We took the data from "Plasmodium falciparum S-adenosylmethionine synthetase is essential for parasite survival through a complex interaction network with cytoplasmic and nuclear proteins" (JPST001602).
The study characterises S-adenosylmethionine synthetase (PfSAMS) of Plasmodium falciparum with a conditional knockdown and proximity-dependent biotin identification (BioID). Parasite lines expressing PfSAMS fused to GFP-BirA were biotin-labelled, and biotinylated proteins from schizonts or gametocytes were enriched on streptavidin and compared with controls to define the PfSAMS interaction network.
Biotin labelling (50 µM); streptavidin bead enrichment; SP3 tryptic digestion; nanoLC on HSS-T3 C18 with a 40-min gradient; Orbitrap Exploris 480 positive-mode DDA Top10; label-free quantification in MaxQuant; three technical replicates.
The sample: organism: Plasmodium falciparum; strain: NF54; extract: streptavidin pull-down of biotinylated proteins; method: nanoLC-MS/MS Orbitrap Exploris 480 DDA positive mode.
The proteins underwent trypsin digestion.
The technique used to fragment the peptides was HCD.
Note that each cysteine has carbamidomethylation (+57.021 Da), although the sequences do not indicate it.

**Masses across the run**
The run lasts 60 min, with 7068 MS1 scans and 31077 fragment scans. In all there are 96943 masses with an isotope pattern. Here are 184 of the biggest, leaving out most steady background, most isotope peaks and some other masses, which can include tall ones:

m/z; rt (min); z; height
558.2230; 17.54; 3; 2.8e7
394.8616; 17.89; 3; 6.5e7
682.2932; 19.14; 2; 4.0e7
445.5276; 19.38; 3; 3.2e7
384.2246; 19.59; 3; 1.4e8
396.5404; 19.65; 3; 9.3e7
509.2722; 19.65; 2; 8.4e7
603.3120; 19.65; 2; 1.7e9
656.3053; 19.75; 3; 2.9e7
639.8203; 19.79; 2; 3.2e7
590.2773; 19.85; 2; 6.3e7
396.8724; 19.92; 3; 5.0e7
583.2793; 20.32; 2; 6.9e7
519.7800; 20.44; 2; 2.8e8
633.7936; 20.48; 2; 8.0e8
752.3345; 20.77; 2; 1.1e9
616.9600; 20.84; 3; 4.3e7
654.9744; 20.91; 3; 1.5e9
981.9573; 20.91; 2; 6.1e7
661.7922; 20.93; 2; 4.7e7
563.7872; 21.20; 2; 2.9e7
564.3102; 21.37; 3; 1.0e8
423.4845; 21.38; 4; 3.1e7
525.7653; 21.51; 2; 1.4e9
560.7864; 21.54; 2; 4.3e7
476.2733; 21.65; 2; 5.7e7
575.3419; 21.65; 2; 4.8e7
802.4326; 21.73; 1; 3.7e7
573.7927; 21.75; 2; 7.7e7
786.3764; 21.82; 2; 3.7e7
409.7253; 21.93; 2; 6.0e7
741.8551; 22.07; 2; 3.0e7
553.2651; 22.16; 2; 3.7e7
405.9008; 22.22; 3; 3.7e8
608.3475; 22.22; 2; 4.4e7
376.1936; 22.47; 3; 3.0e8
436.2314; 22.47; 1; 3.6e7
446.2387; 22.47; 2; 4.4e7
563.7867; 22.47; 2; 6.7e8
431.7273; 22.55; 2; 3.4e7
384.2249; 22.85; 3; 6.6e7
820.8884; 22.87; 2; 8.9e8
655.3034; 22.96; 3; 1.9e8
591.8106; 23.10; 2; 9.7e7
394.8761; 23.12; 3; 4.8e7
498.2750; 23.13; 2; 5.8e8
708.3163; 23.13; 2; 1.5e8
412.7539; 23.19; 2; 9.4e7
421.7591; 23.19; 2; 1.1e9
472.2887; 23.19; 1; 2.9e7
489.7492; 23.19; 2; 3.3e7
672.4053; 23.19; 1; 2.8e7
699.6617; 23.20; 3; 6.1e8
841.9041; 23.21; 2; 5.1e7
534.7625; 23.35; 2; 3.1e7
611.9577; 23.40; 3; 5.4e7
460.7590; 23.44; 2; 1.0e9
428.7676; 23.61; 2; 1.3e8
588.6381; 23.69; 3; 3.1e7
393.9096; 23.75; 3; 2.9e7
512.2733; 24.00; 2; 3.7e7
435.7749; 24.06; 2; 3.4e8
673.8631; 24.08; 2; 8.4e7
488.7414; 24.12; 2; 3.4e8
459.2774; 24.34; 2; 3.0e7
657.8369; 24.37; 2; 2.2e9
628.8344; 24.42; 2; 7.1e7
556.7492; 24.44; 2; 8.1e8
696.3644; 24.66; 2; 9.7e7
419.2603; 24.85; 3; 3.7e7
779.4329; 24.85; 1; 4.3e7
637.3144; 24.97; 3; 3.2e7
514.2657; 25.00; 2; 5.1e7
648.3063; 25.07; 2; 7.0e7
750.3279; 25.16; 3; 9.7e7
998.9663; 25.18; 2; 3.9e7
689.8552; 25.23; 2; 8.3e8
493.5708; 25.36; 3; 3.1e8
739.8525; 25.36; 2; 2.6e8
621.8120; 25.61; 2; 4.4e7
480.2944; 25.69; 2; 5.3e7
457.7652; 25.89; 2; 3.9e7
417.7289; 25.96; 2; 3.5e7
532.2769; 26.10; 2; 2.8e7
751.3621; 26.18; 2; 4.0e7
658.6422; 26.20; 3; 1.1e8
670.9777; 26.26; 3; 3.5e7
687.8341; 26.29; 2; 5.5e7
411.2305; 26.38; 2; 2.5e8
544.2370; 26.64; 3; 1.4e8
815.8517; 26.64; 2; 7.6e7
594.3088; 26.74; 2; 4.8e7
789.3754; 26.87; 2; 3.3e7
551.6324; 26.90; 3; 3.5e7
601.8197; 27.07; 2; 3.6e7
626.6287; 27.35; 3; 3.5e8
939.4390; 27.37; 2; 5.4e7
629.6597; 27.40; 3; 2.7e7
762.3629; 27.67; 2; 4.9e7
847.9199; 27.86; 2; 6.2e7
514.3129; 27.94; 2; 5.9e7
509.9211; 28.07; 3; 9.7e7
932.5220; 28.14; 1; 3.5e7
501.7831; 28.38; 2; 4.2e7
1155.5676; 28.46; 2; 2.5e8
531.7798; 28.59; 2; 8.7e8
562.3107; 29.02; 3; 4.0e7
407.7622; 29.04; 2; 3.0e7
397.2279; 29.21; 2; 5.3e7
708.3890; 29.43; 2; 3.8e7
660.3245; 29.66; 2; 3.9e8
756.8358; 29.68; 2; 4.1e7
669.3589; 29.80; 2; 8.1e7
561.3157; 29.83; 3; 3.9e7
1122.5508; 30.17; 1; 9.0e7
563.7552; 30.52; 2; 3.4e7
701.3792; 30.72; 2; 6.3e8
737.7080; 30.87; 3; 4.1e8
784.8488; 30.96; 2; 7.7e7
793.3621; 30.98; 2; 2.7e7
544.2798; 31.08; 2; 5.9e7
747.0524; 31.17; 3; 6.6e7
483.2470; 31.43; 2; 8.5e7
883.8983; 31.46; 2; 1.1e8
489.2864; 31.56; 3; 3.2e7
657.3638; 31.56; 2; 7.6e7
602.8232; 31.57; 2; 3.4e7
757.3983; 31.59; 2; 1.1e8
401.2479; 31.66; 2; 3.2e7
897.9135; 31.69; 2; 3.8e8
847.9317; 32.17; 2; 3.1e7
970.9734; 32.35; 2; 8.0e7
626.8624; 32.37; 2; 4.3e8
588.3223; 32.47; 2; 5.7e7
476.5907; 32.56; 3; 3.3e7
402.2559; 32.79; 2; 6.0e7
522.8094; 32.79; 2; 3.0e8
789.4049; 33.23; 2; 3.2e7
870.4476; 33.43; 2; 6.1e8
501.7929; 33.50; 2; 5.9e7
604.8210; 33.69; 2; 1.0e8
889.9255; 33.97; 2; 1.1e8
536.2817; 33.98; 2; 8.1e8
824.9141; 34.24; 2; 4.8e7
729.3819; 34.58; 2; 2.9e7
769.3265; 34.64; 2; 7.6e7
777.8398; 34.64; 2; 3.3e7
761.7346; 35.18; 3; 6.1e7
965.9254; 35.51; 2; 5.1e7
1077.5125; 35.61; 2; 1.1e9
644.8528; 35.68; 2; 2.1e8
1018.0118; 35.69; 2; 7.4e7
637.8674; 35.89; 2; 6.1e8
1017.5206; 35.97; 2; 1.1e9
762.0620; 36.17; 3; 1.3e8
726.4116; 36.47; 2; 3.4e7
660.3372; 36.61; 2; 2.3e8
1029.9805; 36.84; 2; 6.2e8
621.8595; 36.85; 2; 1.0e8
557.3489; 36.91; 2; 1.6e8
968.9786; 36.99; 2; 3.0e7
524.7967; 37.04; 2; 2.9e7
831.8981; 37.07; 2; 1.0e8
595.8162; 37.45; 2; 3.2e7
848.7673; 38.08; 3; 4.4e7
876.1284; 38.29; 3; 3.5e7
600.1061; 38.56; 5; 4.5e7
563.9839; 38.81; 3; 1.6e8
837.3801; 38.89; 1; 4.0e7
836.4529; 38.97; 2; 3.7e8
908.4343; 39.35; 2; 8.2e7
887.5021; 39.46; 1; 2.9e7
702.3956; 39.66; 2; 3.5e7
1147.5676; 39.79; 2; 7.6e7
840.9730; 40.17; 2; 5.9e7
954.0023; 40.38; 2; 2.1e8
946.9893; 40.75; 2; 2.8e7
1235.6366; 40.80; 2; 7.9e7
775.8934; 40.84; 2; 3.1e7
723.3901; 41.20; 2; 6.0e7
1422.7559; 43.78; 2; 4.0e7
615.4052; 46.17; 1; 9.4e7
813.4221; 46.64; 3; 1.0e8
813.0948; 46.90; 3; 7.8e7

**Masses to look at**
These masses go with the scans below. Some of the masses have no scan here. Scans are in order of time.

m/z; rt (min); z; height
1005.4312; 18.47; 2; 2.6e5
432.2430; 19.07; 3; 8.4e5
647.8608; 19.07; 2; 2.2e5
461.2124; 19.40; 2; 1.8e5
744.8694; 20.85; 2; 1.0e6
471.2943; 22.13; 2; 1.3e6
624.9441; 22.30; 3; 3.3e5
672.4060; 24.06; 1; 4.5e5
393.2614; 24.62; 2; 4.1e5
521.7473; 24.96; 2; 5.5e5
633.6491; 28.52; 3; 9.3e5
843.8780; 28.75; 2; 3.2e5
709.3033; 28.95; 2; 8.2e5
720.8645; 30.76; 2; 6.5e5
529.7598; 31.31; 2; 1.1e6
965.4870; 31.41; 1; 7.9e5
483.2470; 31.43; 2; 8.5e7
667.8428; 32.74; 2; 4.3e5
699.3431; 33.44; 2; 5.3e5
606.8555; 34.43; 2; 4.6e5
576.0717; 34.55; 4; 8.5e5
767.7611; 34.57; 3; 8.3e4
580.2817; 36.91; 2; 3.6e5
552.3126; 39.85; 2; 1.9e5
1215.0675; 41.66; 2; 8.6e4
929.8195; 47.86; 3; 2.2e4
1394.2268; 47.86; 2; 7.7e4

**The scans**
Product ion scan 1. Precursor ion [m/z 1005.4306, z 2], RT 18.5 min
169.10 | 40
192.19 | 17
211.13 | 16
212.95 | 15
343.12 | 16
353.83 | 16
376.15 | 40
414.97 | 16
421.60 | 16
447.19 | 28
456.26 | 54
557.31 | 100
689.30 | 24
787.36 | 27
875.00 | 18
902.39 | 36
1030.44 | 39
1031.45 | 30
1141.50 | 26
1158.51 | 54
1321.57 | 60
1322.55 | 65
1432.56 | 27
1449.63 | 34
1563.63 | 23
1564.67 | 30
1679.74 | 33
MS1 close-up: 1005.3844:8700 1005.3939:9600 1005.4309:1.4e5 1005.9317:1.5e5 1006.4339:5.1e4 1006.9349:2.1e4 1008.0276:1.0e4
Marked peaks:
| m/z | ion |
|---|---|
| 456.26 | y(4) |
| 557.31 | y(5) +T |
| 787.36 | y(7) +DD |
| 902.39 | y(8) +D |
| 1030.44 | y(9) +Q |
| 1158.51 | y(10) +Q |
| 1321.57 | y(11) +Y |
| 1449.63 | y(12) +Q |
| 169.10 | b(2) +AP |
| 447.19 | b(4) +YD |
| 689.30 | b(6) +NQ |
| 1141.50 | y(10)-NH3 |
Potential peptides:
1. APYDNQYQQDDDTPSPR	near certain, 99%

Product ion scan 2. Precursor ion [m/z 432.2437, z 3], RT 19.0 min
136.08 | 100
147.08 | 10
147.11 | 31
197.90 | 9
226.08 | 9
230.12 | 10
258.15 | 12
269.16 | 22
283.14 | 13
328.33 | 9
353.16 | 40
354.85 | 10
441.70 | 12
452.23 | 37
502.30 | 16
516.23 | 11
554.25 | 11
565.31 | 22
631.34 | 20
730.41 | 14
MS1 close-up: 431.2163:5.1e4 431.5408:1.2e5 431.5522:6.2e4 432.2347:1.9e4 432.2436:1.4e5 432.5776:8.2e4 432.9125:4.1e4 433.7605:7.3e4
Marked peaks:
| m/z | ion |
|---|---|
| 147.11 | y(1) +K |
| 502.30 | y(4) +NIQ |
| 631.34 | y(5) +E |
| 730.41 | y(6) +V |
| 353.16 | b(3) +TNH |
| 452.23 | b(4) +V |
| 565.31 | b(5) +I |
| 258.15 | y(2)-NH3 |
Potential peptides:
1. TNHVIVENIQK	near certain, 99%

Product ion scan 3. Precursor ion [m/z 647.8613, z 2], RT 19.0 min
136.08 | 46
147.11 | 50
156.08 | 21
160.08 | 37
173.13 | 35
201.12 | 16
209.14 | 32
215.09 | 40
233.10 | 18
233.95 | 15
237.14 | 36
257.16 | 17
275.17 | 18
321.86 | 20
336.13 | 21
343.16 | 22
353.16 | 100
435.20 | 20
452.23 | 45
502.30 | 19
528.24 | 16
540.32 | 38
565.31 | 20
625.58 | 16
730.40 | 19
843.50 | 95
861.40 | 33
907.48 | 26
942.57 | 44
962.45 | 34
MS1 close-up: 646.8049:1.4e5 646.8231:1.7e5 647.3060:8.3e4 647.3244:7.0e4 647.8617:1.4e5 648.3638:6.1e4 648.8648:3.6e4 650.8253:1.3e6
Same neutral mass as scan 2, at another charge and at about the same time. Shared peaks include that scan's b(3), b(4), b(5), y(1) and y(4).
Marked peaks:
| m/z | ion |
|---|---|
| 147.11 | y(1) +K |
| 275.17 | y(2) +Q |
| 502.30 | y(4) +NI |
| 843.50 | y(7) +IVE |
| 942.57 | y(8) +V |
| 540.32 | y(9)(2+) +H |
| 353.16 | b(3) +TNH |
| 452.23 | b(4) +V |
| 565.31 | b(5) +I |
| 257.16 | y(2)-H2O |
| 336.13 | b(3)-NH3 |
| 435.20 | b(4)-NH3 |
| 209.14 | internal-HV-CO |
| 237.14 | internal-HV |
| 343.16 | internal-VEN |
Potential peptides:
1. TNHVIVENIQK	near certain, 99%

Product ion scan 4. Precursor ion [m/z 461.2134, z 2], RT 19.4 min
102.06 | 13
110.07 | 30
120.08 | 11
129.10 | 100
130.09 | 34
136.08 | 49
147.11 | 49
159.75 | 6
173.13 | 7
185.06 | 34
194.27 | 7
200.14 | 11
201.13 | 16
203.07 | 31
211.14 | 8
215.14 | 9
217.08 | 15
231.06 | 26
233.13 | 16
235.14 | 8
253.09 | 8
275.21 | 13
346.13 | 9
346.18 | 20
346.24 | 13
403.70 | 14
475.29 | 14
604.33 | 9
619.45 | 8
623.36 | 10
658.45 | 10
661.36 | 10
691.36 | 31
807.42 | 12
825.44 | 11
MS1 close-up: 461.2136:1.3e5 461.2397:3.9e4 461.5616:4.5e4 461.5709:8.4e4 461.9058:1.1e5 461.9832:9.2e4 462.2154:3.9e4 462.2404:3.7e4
Marked peaks:
| m/z | ion |
|---|---|
| 147.11 | y(1) +K |
| 275.21 | y(2) +K |
| 346.24 | y(3) +A |
| 475.29 | y(4) +E |
| 604.33 | y(5) +E |
| 691.36 | y(6) +S |
| 346.18 | y(6)(2+) |
| 403.70 | y(7)(2+) +D |
| 231.06 | b(2) +DD |
| 129.10 | y(1)-H2O |
| 130.09 | y(1)-NH3 |
| 203.07 | a(2) |
| 346.13 | internal-SEE |
| 102.06 | imm(E) |
Potential peptides:
1. DDSEEAKK	near certain, 99%

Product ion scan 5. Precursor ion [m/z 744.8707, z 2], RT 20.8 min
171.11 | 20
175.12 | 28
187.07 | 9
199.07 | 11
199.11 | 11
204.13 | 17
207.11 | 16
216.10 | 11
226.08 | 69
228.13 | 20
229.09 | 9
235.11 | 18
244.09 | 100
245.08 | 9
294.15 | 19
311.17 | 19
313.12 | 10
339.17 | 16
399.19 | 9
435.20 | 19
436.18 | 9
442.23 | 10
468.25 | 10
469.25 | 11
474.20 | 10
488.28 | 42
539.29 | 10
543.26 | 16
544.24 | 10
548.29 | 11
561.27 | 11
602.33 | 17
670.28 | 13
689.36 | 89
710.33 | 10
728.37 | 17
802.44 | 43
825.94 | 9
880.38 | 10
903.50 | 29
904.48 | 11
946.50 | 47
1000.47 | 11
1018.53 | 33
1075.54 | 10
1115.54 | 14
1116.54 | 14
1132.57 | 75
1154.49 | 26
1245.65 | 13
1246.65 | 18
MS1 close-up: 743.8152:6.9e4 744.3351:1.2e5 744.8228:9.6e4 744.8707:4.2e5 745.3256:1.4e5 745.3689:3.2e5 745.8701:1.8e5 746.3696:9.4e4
Marked peaks:
| m/z | ion |
|---|---|
| 488.28 | y(4) |
| 602.33 | y(5) +N |
| 689.36 | y(6) +S |
| 802.44 | y(7) +I |
| 903.50 | y(8) +T |
| 1018.53 | y(9) +D |
| 1132.57 | y(10) +N |
| 1245.65 | y(11) +I |
| 244.09 | b(2) +EN |
| 1115.54 | y(10)-NH3 |
| 226.08 | b(2)-H2O |
| 339.17 | b(3)-H2O |
| 216.10 | a(2) |
| 228.13 | internal-NI |
| 1116.54 | y(10)-NH3 13C |
| 1246.65 | y(11) 13C |
Potential peptides:
1. ENINDTISNNNIK	near certain, 99%

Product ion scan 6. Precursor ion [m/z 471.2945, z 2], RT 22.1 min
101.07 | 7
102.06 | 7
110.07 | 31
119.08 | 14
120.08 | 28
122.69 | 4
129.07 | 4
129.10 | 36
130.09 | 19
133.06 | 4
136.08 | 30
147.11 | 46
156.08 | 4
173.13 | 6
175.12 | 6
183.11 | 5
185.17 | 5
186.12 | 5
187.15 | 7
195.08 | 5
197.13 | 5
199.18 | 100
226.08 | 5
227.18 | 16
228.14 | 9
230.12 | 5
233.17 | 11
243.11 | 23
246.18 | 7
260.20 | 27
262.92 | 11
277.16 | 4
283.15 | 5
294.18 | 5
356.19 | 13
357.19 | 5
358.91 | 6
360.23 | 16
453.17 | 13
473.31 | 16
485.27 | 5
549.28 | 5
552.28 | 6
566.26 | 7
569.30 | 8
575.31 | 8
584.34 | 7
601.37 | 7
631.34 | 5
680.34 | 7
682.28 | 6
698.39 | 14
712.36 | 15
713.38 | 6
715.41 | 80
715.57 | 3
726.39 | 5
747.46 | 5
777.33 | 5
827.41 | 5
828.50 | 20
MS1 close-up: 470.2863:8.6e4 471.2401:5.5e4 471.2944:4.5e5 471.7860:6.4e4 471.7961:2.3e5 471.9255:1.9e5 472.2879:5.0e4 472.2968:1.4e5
Marked peaks:
| m/z | ion |
|---|---|
| 147.11 | y(1) +K |
| 246.18 | y(2) +V |
| 360.23 | y(3) +N |
| 473.31 | y(4) +L |
| 601.37 | y(5) +Q |
| 715.41 | y(6) +N |
| 828.50 | y(7) +I |
| 227.18 | b(2) +II |
| 129.10 | y(1)-H2O |
| 130.09 | y(1)-NH3 |
| 584.34 | y(5)-NH3 |
| 698.39 | y(6)-NH3 |
| 199.18 | a(2) |
| 228.14 | internal-IN |
| 243.11 | internal-NQ |
| 356.19 | internal-INQ |
| 101.07 | imm(Q) |
Potential peptides:
1. IINQLNVK	very likely, 90%
2. ILNNNILK	long shot, 10%
The fragments do not clearly separate these candidates.

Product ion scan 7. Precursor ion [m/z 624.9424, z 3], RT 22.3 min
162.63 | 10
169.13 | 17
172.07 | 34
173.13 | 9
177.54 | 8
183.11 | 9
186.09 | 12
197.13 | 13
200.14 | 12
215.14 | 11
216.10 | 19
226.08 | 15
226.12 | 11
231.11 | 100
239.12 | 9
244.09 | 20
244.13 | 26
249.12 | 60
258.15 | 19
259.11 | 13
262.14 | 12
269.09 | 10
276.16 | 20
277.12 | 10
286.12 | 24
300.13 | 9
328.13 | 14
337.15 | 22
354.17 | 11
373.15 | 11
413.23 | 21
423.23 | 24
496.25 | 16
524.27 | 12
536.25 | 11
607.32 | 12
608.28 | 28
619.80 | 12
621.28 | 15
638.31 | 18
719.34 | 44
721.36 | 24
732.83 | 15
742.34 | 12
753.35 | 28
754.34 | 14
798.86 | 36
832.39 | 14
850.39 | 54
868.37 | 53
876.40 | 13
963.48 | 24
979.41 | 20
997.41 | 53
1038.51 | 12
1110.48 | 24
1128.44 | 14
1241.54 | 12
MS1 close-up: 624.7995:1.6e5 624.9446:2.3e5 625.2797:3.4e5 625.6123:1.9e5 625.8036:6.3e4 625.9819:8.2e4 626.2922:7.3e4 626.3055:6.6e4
Marked peaks:
| m/z | ion |
|---|---|
| 276.16 | y(2) +EK |
| 423.23 | y(3) +F |
| 524.27 | y(4) +T |
| 638.31 | y(5) +N |
| 753.35 | y(6) +D |
| 868.37 | y(7) +D |
| 997.41 | y(8) +E |
| 1110.48 | y(9) +I |
| 619.80 | y(10)(2+) +K |
| 798.86 | y(13)(2+) +NED |
| 277.12 | b(2) +EF |
| 876.40 | b(7) |
| 258.15 | y(2)-H2O |
| 979.41 | y(8)-H2O |
| 732.83 | y(12)-H2O(2+) |
| 259.11 | b(2)-H2O |
| 373.15 | b(3)-H2O |
| 249.12 | a(2) |
Potential peptides:
1. EFNEDKIEDDNTFEK	near certain, 99%

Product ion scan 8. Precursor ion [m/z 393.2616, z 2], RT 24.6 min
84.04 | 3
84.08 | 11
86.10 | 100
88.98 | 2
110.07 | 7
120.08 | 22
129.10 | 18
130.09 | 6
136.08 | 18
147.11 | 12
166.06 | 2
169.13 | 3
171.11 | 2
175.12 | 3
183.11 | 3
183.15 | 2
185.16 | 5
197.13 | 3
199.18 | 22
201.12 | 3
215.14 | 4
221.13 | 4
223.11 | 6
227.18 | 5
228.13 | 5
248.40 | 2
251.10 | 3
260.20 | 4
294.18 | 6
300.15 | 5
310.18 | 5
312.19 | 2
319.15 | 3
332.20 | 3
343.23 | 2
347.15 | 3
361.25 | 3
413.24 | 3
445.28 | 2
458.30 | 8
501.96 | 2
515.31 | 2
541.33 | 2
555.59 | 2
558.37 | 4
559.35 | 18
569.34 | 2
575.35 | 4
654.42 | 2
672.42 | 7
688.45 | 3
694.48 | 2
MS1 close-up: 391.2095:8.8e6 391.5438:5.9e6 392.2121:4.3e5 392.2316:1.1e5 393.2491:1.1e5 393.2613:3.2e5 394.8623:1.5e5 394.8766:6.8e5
Marked peaks:
| m/z | ion |
|---|---|
| 147.11 | y(1) +K |
| 260.20 | y(2) +L |
| 361.25 | y(3) +T |
| 458.30 | y(4) +P |
| 559.35 | y(5) +T |
| 672.42 | y(6) +I |
| 227.18 | b(2) +II |
| 129.10 | y(1)-H2O |
| 130.09 | y(1)-NH3 |
| 343.23 | y(3)-H2O |
| 541.33 | y(5)-H2O |
| 654.42 | y(6)-H2O |
| 199.18 | a(2) |
| 197.13 | internal-IT-H2O |
| 215.14 | internal-IT |
| 294.18 | internal-ITP-H2O |
| 300.15 | internal-TPT |
| 312.19 | internal-ITP |
| 413.24 | internal-ITPT |
| 84.08 | imm(K-NH3) |
| 86.10 | imm(L/I) |
Potential peptides:
1. IITPTLK	near certain, 98%

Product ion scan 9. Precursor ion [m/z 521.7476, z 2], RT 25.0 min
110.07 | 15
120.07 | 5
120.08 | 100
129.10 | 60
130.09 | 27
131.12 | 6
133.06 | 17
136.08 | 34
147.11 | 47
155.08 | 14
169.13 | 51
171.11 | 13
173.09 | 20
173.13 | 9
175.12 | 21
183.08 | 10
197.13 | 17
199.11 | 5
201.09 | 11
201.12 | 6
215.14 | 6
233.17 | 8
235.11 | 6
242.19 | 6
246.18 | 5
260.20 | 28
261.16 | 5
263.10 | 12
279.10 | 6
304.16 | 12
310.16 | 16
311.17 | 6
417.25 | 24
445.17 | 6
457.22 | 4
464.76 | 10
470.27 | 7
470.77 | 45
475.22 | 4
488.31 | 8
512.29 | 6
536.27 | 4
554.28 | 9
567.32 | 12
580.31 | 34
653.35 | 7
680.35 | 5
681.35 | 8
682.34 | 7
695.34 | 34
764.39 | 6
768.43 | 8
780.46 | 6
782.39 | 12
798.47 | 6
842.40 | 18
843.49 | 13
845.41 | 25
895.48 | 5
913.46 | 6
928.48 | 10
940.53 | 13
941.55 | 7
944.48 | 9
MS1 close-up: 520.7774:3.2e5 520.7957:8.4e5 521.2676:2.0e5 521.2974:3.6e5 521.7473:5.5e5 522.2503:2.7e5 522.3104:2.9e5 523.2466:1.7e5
Marked peaks:
| m/z | ion |
|---|---|
| 175.12 | y(1) +R |
| 304.16 | y(2) +E |
| 417.25 | y(3) +I |
| 580.31 | y(4) +Y |
| 695.34 | y(5) +D |
| 842.40 | y(6) +F |
| 457.22 | y(7)(2+) +A |
| 201.09 | b(2) +EA |
| 183.08 | b(2)-H2O |
| 445.17 | b(4)-H2O |
| 173.09 | a(2) |
| 120.08 | imm(F) |
| 136.08 | imm(Y) |
Potential peptides:
1. EAFDYIER	near certain, 99%

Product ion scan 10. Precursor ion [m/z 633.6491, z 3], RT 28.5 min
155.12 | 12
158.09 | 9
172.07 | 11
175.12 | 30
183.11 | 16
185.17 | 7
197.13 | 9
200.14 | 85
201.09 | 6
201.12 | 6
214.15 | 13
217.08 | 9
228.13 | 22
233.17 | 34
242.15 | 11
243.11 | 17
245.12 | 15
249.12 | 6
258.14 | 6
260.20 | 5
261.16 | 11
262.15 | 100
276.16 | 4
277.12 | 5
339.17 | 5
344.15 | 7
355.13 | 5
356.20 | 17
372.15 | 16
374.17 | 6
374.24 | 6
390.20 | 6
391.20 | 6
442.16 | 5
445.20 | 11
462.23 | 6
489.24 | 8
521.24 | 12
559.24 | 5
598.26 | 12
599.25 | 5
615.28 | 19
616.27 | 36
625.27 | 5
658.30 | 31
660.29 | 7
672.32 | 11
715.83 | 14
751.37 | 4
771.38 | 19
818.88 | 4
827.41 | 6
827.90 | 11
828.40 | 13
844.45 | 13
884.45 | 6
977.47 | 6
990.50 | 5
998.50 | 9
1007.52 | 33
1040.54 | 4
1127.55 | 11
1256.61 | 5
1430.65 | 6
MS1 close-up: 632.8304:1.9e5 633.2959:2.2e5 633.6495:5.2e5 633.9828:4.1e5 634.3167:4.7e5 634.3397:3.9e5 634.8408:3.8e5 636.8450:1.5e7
Marked peaks:
| m/z | ion |
|---|---|
| 276.16 | y(2) +EK |
| 390.20 | y(3) +N |
| 521.24 | y(4) +M |
| 658.30 | y(5) +H |
| 771.38 | y(6) +I |
| 884.45 | y(7) +I |
| 998.50 | y(8) +N |
| 1127.55 | y(9) +E |
| 1256.61 | y(10) +E |
| 672.32 | y(11)(2+) +S |
| 1430.65 | y(12) +S |
| 715.83 | y(12)(2+) |
| 228.13 | b(2) +NL |
| 356.20 | b(3) +Q |
| 258.14 | y(2)-H2O |
| 827.41 | y(14)-H2O(2+) |
| 827.90 | y(14)-NH3(2+) |
| 339.17 | b(3)-NH3 |
| 200.14 | a(2) |
| 828.40 | y(14)-NH3(2+) 13C |
Potential peptides:
1. NLQLSSEENIIHMNEK	near certain, 99%

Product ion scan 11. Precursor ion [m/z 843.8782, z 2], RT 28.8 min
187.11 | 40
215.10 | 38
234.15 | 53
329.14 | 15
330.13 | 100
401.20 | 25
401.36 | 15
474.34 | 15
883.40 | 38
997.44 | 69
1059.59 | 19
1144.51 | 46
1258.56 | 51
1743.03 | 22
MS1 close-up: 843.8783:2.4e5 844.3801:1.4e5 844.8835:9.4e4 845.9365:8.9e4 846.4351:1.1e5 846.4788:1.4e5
Marked peaks:
| m/z | ion |
|---|---|
| 234.15 | y(2) +SK |
| 883.40 | y(7) |
| 997.44 | y(8) +N |
| 1144.51 | y(9) +F |
| 1258.56 | y(10) +N |
| 215.10 | b(2) +VD |
| 330.13 | b(3) +D |
| 187.11 | a(2) |
Potential peptides:
1. VDDVNFNCNDFISK	near certain, 99%

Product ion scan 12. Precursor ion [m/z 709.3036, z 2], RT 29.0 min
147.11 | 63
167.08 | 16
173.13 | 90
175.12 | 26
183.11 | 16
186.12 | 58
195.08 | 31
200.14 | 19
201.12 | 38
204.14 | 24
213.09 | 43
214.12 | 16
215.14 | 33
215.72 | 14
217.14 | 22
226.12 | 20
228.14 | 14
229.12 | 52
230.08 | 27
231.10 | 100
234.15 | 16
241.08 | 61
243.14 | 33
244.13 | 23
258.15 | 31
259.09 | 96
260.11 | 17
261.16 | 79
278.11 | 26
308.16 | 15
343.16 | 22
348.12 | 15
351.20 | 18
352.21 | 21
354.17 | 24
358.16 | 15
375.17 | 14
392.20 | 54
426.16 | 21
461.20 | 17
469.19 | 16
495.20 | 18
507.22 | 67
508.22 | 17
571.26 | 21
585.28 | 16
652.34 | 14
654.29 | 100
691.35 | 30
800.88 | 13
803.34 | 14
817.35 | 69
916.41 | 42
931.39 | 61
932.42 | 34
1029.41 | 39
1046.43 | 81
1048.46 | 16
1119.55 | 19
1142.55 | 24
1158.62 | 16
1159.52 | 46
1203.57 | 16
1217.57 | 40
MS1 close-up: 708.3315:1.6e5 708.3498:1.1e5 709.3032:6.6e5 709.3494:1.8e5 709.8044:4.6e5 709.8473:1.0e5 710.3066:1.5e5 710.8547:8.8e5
Marked peaks:
| m/z | ion |
|---|---|
| 147.11 | y(1) +K |
| 261.16 | y(2) +N |
| 392.20 | y(3) +M |
| 507.22 | y(4) +D |
| 654.29 | y(5) +F |
| 817.35 | y(6) +Y |
| 931.39 | y(7) +N |
| 1046.43 | y(8) +D |
| 1159.52 | y(9) +L |
| 259.09 | b(2) +EE |
| 244.13 | y(2)-NH3 |
| 375.17 | y(3)-NH3 |
| 571.26 | y(9)-H2O(2+) |
| 241.08 | b(2)-H2O |
| 354.17 | b(3)-H2O |
| 469.19 | b(4)-H2O |
| 231.10 | a(2) |
| 201.12 | internal-LD-CO |
| 215.14 | internal-EL-CO |
| 229.12 | internal-LD |
| 230.08 | internal-DN |
| 243.14 | internal-EL |
| 278.11 | internal-NY |
| 343.16 | internal-LDN |
| 426.16 | internal-YFD |
Potential peptides:
1. EELDNYFDMNK	near certain, 99%

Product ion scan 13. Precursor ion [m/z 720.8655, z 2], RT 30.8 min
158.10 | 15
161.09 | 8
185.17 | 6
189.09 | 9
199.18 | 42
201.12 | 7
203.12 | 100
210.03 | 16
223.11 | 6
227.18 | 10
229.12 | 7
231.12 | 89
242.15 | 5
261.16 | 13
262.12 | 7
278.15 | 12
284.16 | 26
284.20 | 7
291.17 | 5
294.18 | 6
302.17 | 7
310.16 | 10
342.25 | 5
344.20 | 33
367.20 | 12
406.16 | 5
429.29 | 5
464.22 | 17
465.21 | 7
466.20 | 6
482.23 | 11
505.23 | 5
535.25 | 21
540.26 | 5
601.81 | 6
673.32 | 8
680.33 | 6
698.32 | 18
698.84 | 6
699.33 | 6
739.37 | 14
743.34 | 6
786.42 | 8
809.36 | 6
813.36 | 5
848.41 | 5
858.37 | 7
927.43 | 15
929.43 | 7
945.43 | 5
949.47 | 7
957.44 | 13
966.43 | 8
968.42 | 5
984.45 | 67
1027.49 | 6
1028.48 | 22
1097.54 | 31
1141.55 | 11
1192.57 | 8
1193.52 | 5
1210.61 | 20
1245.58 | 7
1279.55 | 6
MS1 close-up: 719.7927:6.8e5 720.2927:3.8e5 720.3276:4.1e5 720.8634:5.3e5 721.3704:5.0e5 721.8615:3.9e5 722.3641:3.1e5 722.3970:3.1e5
Marked peaks:
| m/z | ion |
|---|---|
| 278.15 | y(2) +MK |
| 464.22 | y(4) +GE |
| 535.25 | y(5) +A |
| 698.32 | y(6) +Y |
| 927.43 | y(8) +TQ |
| 984.45 | y(9) +G |
| 1097.54 | y(10) +L |
| 1210.61 | y(11) +I |
| 231.12 | b(2) +MV |
| 344.20 | b(3) +I |
| 809.36 | y(7)-NH3 |
| 966.43 | y(9)-H2O |
| 540.26 | y(10)-H2O(2+) |
| 203.12 | a(2) |
| 199.18 | internal-IL-CO |
| 227.18 | internal-IL |
| 284.20 | internal-ILG |
Potential peptides:
1. MVILGTQYAGEMK	near certain, 99%

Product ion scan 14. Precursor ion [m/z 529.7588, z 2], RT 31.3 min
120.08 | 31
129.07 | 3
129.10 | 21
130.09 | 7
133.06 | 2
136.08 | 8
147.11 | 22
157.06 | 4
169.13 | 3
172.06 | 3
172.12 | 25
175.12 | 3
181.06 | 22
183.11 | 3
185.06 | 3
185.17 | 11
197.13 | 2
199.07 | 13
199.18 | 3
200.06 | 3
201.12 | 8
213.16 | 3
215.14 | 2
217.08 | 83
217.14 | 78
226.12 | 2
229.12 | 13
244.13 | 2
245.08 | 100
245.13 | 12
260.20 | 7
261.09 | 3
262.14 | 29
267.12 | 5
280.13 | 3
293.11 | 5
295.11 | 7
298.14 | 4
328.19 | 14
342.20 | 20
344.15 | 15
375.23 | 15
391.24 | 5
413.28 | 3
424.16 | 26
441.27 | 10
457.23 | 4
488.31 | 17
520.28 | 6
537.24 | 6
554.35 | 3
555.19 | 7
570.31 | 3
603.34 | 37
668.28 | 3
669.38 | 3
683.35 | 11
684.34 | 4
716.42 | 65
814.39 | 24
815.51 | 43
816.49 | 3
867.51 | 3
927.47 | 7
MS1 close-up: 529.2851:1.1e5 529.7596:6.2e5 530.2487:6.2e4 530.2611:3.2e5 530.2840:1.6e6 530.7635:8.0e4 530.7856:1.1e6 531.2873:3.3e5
Marked peaks:
| m/z | ion |
|---|---|
| 147.11 | y(1) +K |
| 260.20 | y(2) +I |
| 391.24 | y(3) +M |
| 520.28 | y(4) +E |
| 683.35 | y(5) +Y |
| 814.39 | y(6) +M |
| 927.47 | y(7) +I |
| 668.28 | b(5) |
| 129.10 | y(1)-H2O |
| 130.09 | y(1)-NH3 |
| 217.14 | a(2) |
| 424.16 | internal-MYE |
| 537.24 | internal-IMYE |
| 555.19 | internal-MYEM |
| 136.08 | imm(Y) |
Potential peptides:
1. MIMYEMIK	near certain, 99%
Likely interfering peptide: DEVIDLIDK (2+), giving b(2) 245.08, y(2) 262.14, b(3) 344.15, y(3) 375.23, b(4) 457.23, y(4) 488.31, y(5) 603.34, y(6) 716.42

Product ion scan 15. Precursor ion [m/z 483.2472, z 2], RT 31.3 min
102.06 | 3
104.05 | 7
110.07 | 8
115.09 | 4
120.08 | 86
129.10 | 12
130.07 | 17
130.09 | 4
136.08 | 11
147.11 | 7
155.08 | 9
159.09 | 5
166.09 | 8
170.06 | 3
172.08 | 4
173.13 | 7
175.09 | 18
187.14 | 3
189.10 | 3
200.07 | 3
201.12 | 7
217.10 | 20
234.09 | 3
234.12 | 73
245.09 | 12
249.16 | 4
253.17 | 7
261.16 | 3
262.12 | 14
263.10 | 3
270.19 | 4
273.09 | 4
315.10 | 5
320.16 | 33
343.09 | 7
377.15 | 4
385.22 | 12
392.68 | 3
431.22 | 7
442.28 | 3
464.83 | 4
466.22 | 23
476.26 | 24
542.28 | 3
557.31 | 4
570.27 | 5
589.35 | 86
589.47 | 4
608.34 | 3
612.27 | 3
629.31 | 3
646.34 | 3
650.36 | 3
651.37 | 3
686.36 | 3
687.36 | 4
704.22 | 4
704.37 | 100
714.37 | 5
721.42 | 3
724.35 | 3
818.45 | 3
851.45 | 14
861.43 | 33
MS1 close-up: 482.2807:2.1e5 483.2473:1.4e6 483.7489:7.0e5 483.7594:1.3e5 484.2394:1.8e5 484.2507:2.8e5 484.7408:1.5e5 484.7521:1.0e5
Marked peaks:
| m/z | ion |
|---|---|
| 166.09 | y(1) +F |
| 320.16 | y(3) +PG |
| 476.26 | y(4) +R |
| 589.35 | y(5) +L |
| 704.37 | y(6) +D |
| 851.45 | y(7) +F |
| 262.12 | b(2) +NF |
| 377.15 | b(3) +D |
| 646.34 | b(5) +LR |
| 686.36 | y(6)-H2O |
| 245.09 | b(2)-NH3 |
| 629.31 | b(5)-NH3 |
| 234.12 | a(2) |
| 155.08 | internal-PG |
| 263.10 | internal-FD |
| 270.19 | internal-LR |
| 385.22 | internal-DLR |
| 120.08 | imm(F) |
Potential peptides:
1. NFDLRPGF	near certain, 99%

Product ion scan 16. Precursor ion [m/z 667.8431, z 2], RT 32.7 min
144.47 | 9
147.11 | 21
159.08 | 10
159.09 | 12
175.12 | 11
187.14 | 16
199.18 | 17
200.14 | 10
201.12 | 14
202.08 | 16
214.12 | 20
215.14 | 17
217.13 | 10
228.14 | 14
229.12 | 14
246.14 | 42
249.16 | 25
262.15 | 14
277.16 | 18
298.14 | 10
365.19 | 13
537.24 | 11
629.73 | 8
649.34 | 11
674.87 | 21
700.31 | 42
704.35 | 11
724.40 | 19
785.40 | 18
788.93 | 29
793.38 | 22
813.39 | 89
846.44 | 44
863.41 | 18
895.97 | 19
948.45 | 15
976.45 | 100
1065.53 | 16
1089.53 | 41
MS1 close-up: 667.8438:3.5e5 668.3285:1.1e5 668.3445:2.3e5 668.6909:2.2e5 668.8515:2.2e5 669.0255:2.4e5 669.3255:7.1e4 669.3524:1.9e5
Marked peaks:
| m/z | ion |
|---|---|
| 246.14 | y(2) +IN |
| 228.14 | b(2) +NI |
| 365.19 | b(3) +H |
| 537.24 | b(5) +GD |
| 700.31 | b(6) +Y |
| 813.39 | b(7) +I |
| 976.45 | b(8) +Y |
| 1089.53 | b(9) +L |
| 229.12 | y(2)-NH3 |
| 200.14 | a(2) |
| 785.40 | a(7) |
| 948.45 | a(8) |
| 249.16 | internal-YI-CO |
| 277.16 | internal-YI |
Potential peptides:
1. NIHGDYIYLIN	near certain, 99%

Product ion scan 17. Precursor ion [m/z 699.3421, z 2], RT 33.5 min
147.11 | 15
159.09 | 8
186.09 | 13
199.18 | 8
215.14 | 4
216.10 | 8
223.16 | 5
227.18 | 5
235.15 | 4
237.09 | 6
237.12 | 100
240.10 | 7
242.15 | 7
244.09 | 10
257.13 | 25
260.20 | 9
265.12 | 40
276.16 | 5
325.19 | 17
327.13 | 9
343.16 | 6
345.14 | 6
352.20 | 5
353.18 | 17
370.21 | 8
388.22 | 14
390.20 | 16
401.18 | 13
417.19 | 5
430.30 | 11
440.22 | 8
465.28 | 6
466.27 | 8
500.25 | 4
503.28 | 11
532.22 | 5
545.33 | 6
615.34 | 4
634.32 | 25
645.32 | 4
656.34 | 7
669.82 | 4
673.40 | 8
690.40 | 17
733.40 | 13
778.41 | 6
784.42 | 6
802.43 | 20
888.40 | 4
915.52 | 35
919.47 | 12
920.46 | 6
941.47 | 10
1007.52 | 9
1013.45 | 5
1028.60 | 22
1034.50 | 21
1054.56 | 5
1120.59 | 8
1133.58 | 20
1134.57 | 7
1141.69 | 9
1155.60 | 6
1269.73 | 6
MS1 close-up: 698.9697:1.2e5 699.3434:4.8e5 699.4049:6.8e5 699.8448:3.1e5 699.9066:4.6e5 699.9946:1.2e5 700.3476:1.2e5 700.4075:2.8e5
Marked peaks:
| m/z | ion |
|---|---|
| 147.11 | y(1) +K |
| 276.16 | y(2) +E |
| 390.20 | y(3) +N |
| 503.28 | y(4) +I |
| 634.32 | y(5) +M |
| 733.40 | y(6) +V |
| 919.47 | y(7) +W |
| 1034.50 | y(8) +D |
| 1133.58 | y(9) +V |
| 265.12 | b(2) +TY |
| 237.12 | a(2) |
| 401.18 | internal-VDW |
| 417.19 | internal-WVM |
| 500.25 | internal-VDWV |
| 532.22 | internal-DWVM |
| 159.09 | imm(W) |
Potential peptides:
1. TYVDWVMINEK	near certain, 99%

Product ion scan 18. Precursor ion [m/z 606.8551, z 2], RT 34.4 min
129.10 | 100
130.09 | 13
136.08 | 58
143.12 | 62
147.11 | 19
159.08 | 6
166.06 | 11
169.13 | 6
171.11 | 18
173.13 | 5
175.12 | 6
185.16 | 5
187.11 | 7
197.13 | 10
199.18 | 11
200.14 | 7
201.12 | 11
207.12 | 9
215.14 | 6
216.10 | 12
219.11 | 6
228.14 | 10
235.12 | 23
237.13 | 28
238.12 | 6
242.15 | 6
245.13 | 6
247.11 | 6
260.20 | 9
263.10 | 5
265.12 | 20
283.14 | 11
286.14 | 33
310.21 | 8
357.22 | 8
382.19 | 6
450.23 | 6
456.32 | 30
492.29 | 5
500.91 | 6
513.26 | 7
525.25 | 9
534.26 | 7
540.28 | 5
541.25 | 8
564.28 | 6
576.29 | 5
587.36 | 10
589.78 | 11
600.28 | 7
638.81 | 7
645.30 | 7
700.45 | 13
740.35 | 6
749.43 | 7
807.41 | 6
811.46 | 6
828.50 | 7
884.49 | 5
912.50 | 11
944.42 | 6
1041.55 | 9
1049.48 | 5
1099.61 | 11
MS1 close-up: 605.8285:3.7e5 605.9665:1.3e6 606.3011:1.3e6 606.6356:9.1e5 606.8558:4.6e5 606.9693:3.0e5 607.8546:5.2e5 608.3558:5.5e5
Marked peaks:
| m/z | ion |
|---|---|
| 147.11 | y(1) +K |
| 260.20 | y(2) +I |
| 456.32 | y(4) +PV |
| 587.36 | y(5) +M |
| 700.45 | y(6) +L |
| 828.50 | y(7) +Q |
| 1099.61 | y(10) +GDV |
| 171.11 | b(2) +IG |
| 286.14 | b(3) +D |
| 513.26 | b(5) +VQ |
| 129.10 | y(1)-H2O |
| 130.09 | y(1)-NH3 |
| 740.35 | b(7)-NH3 |
| 143.12 | a(2) |
| 310.21 | internal-PVI |
Potential peptides:
1. IGDVQLMPVIK	near certain, 99%

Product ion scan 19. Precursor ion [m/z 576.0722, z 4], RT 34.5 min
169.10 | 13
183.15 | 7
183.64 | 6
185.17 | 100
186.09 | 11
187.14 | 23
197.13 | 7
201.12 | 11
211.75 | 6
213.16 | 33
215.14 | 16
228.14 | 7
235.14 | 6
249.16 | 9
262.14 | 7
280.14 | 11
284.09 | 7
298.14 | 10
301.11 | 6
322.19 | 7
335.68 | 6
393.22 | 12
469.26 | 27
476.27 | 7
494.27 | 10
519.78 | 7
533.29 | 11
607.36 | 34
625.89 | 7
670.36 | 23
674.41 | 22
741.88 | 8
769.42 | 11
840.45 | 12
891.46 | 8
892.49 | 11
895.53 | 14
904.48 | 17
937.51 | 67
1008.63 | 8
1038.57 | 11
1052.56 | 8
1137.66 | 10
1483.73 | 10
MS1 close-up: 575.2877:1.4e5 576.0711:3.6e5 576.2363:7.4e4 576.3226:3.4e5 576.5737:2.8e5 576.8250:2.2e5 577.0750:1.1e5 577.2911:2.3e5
Marked peaks:
| m/z | ion |
|---|---|
| 262.14 | y(2) +DK |
| 533.29 | y(5) +ASL |
| 670.36 | y(6) +H |
| 335.68 | y(6)(2+) |
| 769.42 | y(7) +V |
| 840.45 | y(8) +A |
| 937.51 | y(9) +P |
| 469.26 | y(9)(2+) |
| 1038.57 | y(10) +T |
| 519.78 | y(10)(2+) |
| 741.88 | y(14)(2+) |
| 213.16 | b(2) +LV |
| 185.17 | a(2) |
| 169.10 | internal-PA |
| 187.14 | internal-TL-CO |
| 197.13 | internal-TL-H2O |
| 201.12 | internal-VT |
| 215.14 | internal-TL |
| 280.14 | internal-AAH |
| 298.14 | internal-PAE |
| 322.19 | internal-AHL |
| 393.22 | internal-LAAH |
Potential peptides:
1. LVTLAAHLPAEFTPAVHASLDK	very likely, 90%

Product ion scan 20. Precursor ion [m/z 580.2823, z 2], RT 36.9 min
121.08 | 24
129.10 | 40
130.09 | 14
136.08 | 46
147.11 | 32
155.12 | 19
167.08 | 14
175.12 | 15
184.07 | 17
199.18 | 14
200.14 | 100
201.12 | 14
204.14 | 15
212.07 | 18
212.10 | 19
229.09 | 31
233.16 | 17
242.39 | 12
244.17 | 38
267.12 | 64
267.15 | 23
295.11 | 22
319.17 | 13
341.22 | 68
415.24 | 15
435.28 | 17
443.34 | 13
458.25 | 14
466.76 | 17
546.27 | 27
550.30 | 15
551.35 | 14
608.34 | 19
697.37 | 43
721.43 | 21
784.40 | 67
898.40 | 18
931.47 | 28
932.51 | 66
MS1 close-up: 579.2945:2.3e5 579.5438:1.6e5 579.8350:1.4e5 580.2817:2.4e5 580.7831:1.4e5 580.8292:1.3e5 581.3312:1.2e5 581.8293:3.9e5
Marked peaks:
| m/z | ion |
|---|---|
| 175.12 | y(1) +R |
| 435.28 | y(3) +FL |
| 550.30 | y(4) +D |
| 697.37 | y(5) +F |
| 784.40 | y(6) +S |
| 931.47 | y(7) +F |
| 229.09 | b(2) +NN |
| 212.07 | b(2)-NH3 |
Potential peptides:
1. NNFSFDFLR	near certain, 99%

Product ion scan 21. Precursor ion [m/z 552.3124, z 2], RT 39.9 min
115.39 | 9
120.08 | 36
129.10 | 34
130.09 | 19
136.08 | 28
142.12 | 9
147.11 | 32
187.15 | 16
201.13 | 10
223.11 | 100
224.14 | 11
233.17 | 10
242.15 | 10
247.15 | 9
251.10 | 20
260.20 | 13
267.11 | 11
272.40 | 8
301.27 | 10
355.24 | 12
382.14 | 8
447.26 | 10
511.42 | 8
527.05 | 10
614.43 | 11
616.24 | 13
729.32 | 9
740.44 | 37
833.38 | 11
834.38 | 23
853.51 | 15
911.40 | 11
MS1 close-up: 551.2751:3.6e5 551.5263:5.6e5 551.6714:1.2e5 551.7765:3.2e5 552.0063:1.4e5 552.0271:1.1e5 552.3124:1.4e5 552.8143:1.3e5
Marked peaks:
| m/z | ion |
|---|---|
| 147.11 | y(1) +K |
| 260.20 | y(2) +L |
| 740.44 | y(6) |
| 251.10 | b(2) +SY |
| 129.10 | y(1)-H2O |
| 130.09 | y(1)-NH3 |
| 223.11 | a(2) |
| 447.26 | internal-IFVS |
| 120.08 | imm(F) |
| 136.08 | imm(Y) |
Potential peptides:
1. SYIFVSFLK	near certain, 98%

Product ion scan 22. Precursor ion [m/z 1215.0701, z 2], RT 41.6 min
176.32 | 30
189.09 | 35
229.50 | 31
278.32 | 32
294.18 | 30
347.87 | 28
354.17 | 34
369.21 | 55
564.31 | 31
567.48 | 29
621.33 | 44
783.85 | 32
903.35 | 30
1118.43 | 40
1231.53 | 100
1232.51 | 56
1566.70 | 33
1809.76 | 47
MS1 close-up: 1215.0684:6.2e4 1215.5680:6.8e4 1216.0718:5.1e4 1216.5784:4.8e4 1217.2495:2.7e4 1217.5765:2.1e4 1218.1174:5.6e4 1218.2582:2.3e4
Marked peaks:
| m/z | ion |
|---|---|
| 354.17 | y(3) +TSF |
| 564.31 | y(5) +PL |
| 621.33 | y(6) +G |
| 903.35 | b(8) |
| 1118.43 | b(10) +SQ |
| 1231.53 | b(11) +I |
| 1566.70 | b(14) +SFT |
| 783.85 | b(14)(2+) |
| 189.09 | internal-TS |
| 369.21 | internal-GPLT |
Potential peptides:
1. FSDEGTHESQISFTIEGPLTSF	very likely, 90%

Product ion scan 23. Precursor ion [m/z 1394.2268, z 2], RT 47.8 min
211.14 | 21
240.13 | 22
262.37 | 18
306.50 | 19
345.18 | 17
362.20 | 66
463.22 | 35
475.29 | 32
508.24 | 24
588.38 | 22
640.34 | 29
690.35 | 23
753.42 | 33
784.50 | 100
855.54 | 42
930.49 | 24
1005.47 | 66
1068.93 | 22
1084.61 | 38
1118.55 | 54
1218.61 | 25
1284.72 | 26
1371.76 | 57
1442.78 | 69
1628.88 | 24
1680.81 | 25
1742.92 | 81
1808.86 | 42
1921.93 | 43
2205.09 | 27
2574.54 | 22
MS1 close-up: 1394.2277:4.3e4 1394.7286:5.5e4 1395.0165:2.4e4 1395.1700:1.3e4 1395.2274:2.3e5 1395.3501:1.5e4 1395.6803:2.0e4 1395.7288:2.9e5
Marked peaks:
| m/z | ion |
|---|---|
| 463.22 | y(4) |
| 690.35 | y(6) +QV |
| 1005.47 | y(8) +WE |
| 1118.55 | y(9) +I |
| 1680.81 | y(13) |
| 1808.86 | y(14) +Q |
| 1921.93 | y(15) +L |
| 640.34 | b(6) |
| 753.42 | b(7) +L |
Potential peptides:
1. IDLSNPLLLQYNWVIWEQVSDNK	very likely, 90%

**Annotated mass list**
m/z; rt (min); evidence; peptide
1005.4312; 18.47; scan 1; APYDNQYQQDDDTPSPR
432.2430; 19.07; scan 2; TNHVIVENIQK
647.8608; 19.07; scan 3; TNHVIVENIQK
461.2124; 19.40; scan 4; DDSEEAKK
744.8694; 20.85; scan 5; ENINDTISNNNIK
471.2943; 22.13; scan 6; IINQLNVK
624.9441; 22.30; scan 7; EFNEDKIEDDNTFEK
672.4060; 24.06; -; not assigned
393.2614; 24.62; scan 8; IITPTLK
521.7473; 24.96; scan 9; EAFDYIER
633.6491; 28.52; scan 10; NLQLSSEENIIHMNEK
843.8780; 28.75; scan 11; VDDVNFNCNDFISK
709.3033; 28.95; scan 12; EELDNYFDMNK
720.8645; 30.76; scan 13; MVILGTQYAGEMK
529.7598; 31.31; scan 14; MIMYEMIK
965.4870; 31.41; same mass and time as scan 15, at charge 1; NFDLRPGF
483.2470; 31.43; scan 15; NFDLRPGF
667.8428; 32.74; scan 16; NIHGDYIYLIN
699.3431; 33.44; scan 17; TYVDWVMINEK
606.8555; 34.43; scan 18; IGDVQLMPVIK
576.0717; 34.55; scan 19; LVTLAAHLPAEFTPAVHASLDK
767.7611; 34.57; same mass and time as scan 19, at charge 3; LVTLAAHLPAEFTPAVHASLDK
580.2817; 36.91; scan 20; NNFSFDFLR
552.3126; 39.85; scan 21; SYIFVSFLK
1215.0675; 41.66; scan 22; FSDEGTHESQISFTIEGPLTSF
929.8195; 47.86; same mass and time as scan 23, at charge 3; IDLSNPLLLQYNWVIWEQVSDNK
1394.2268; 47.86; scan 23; IDLSNPLLLQYNWVIWEQVSDNK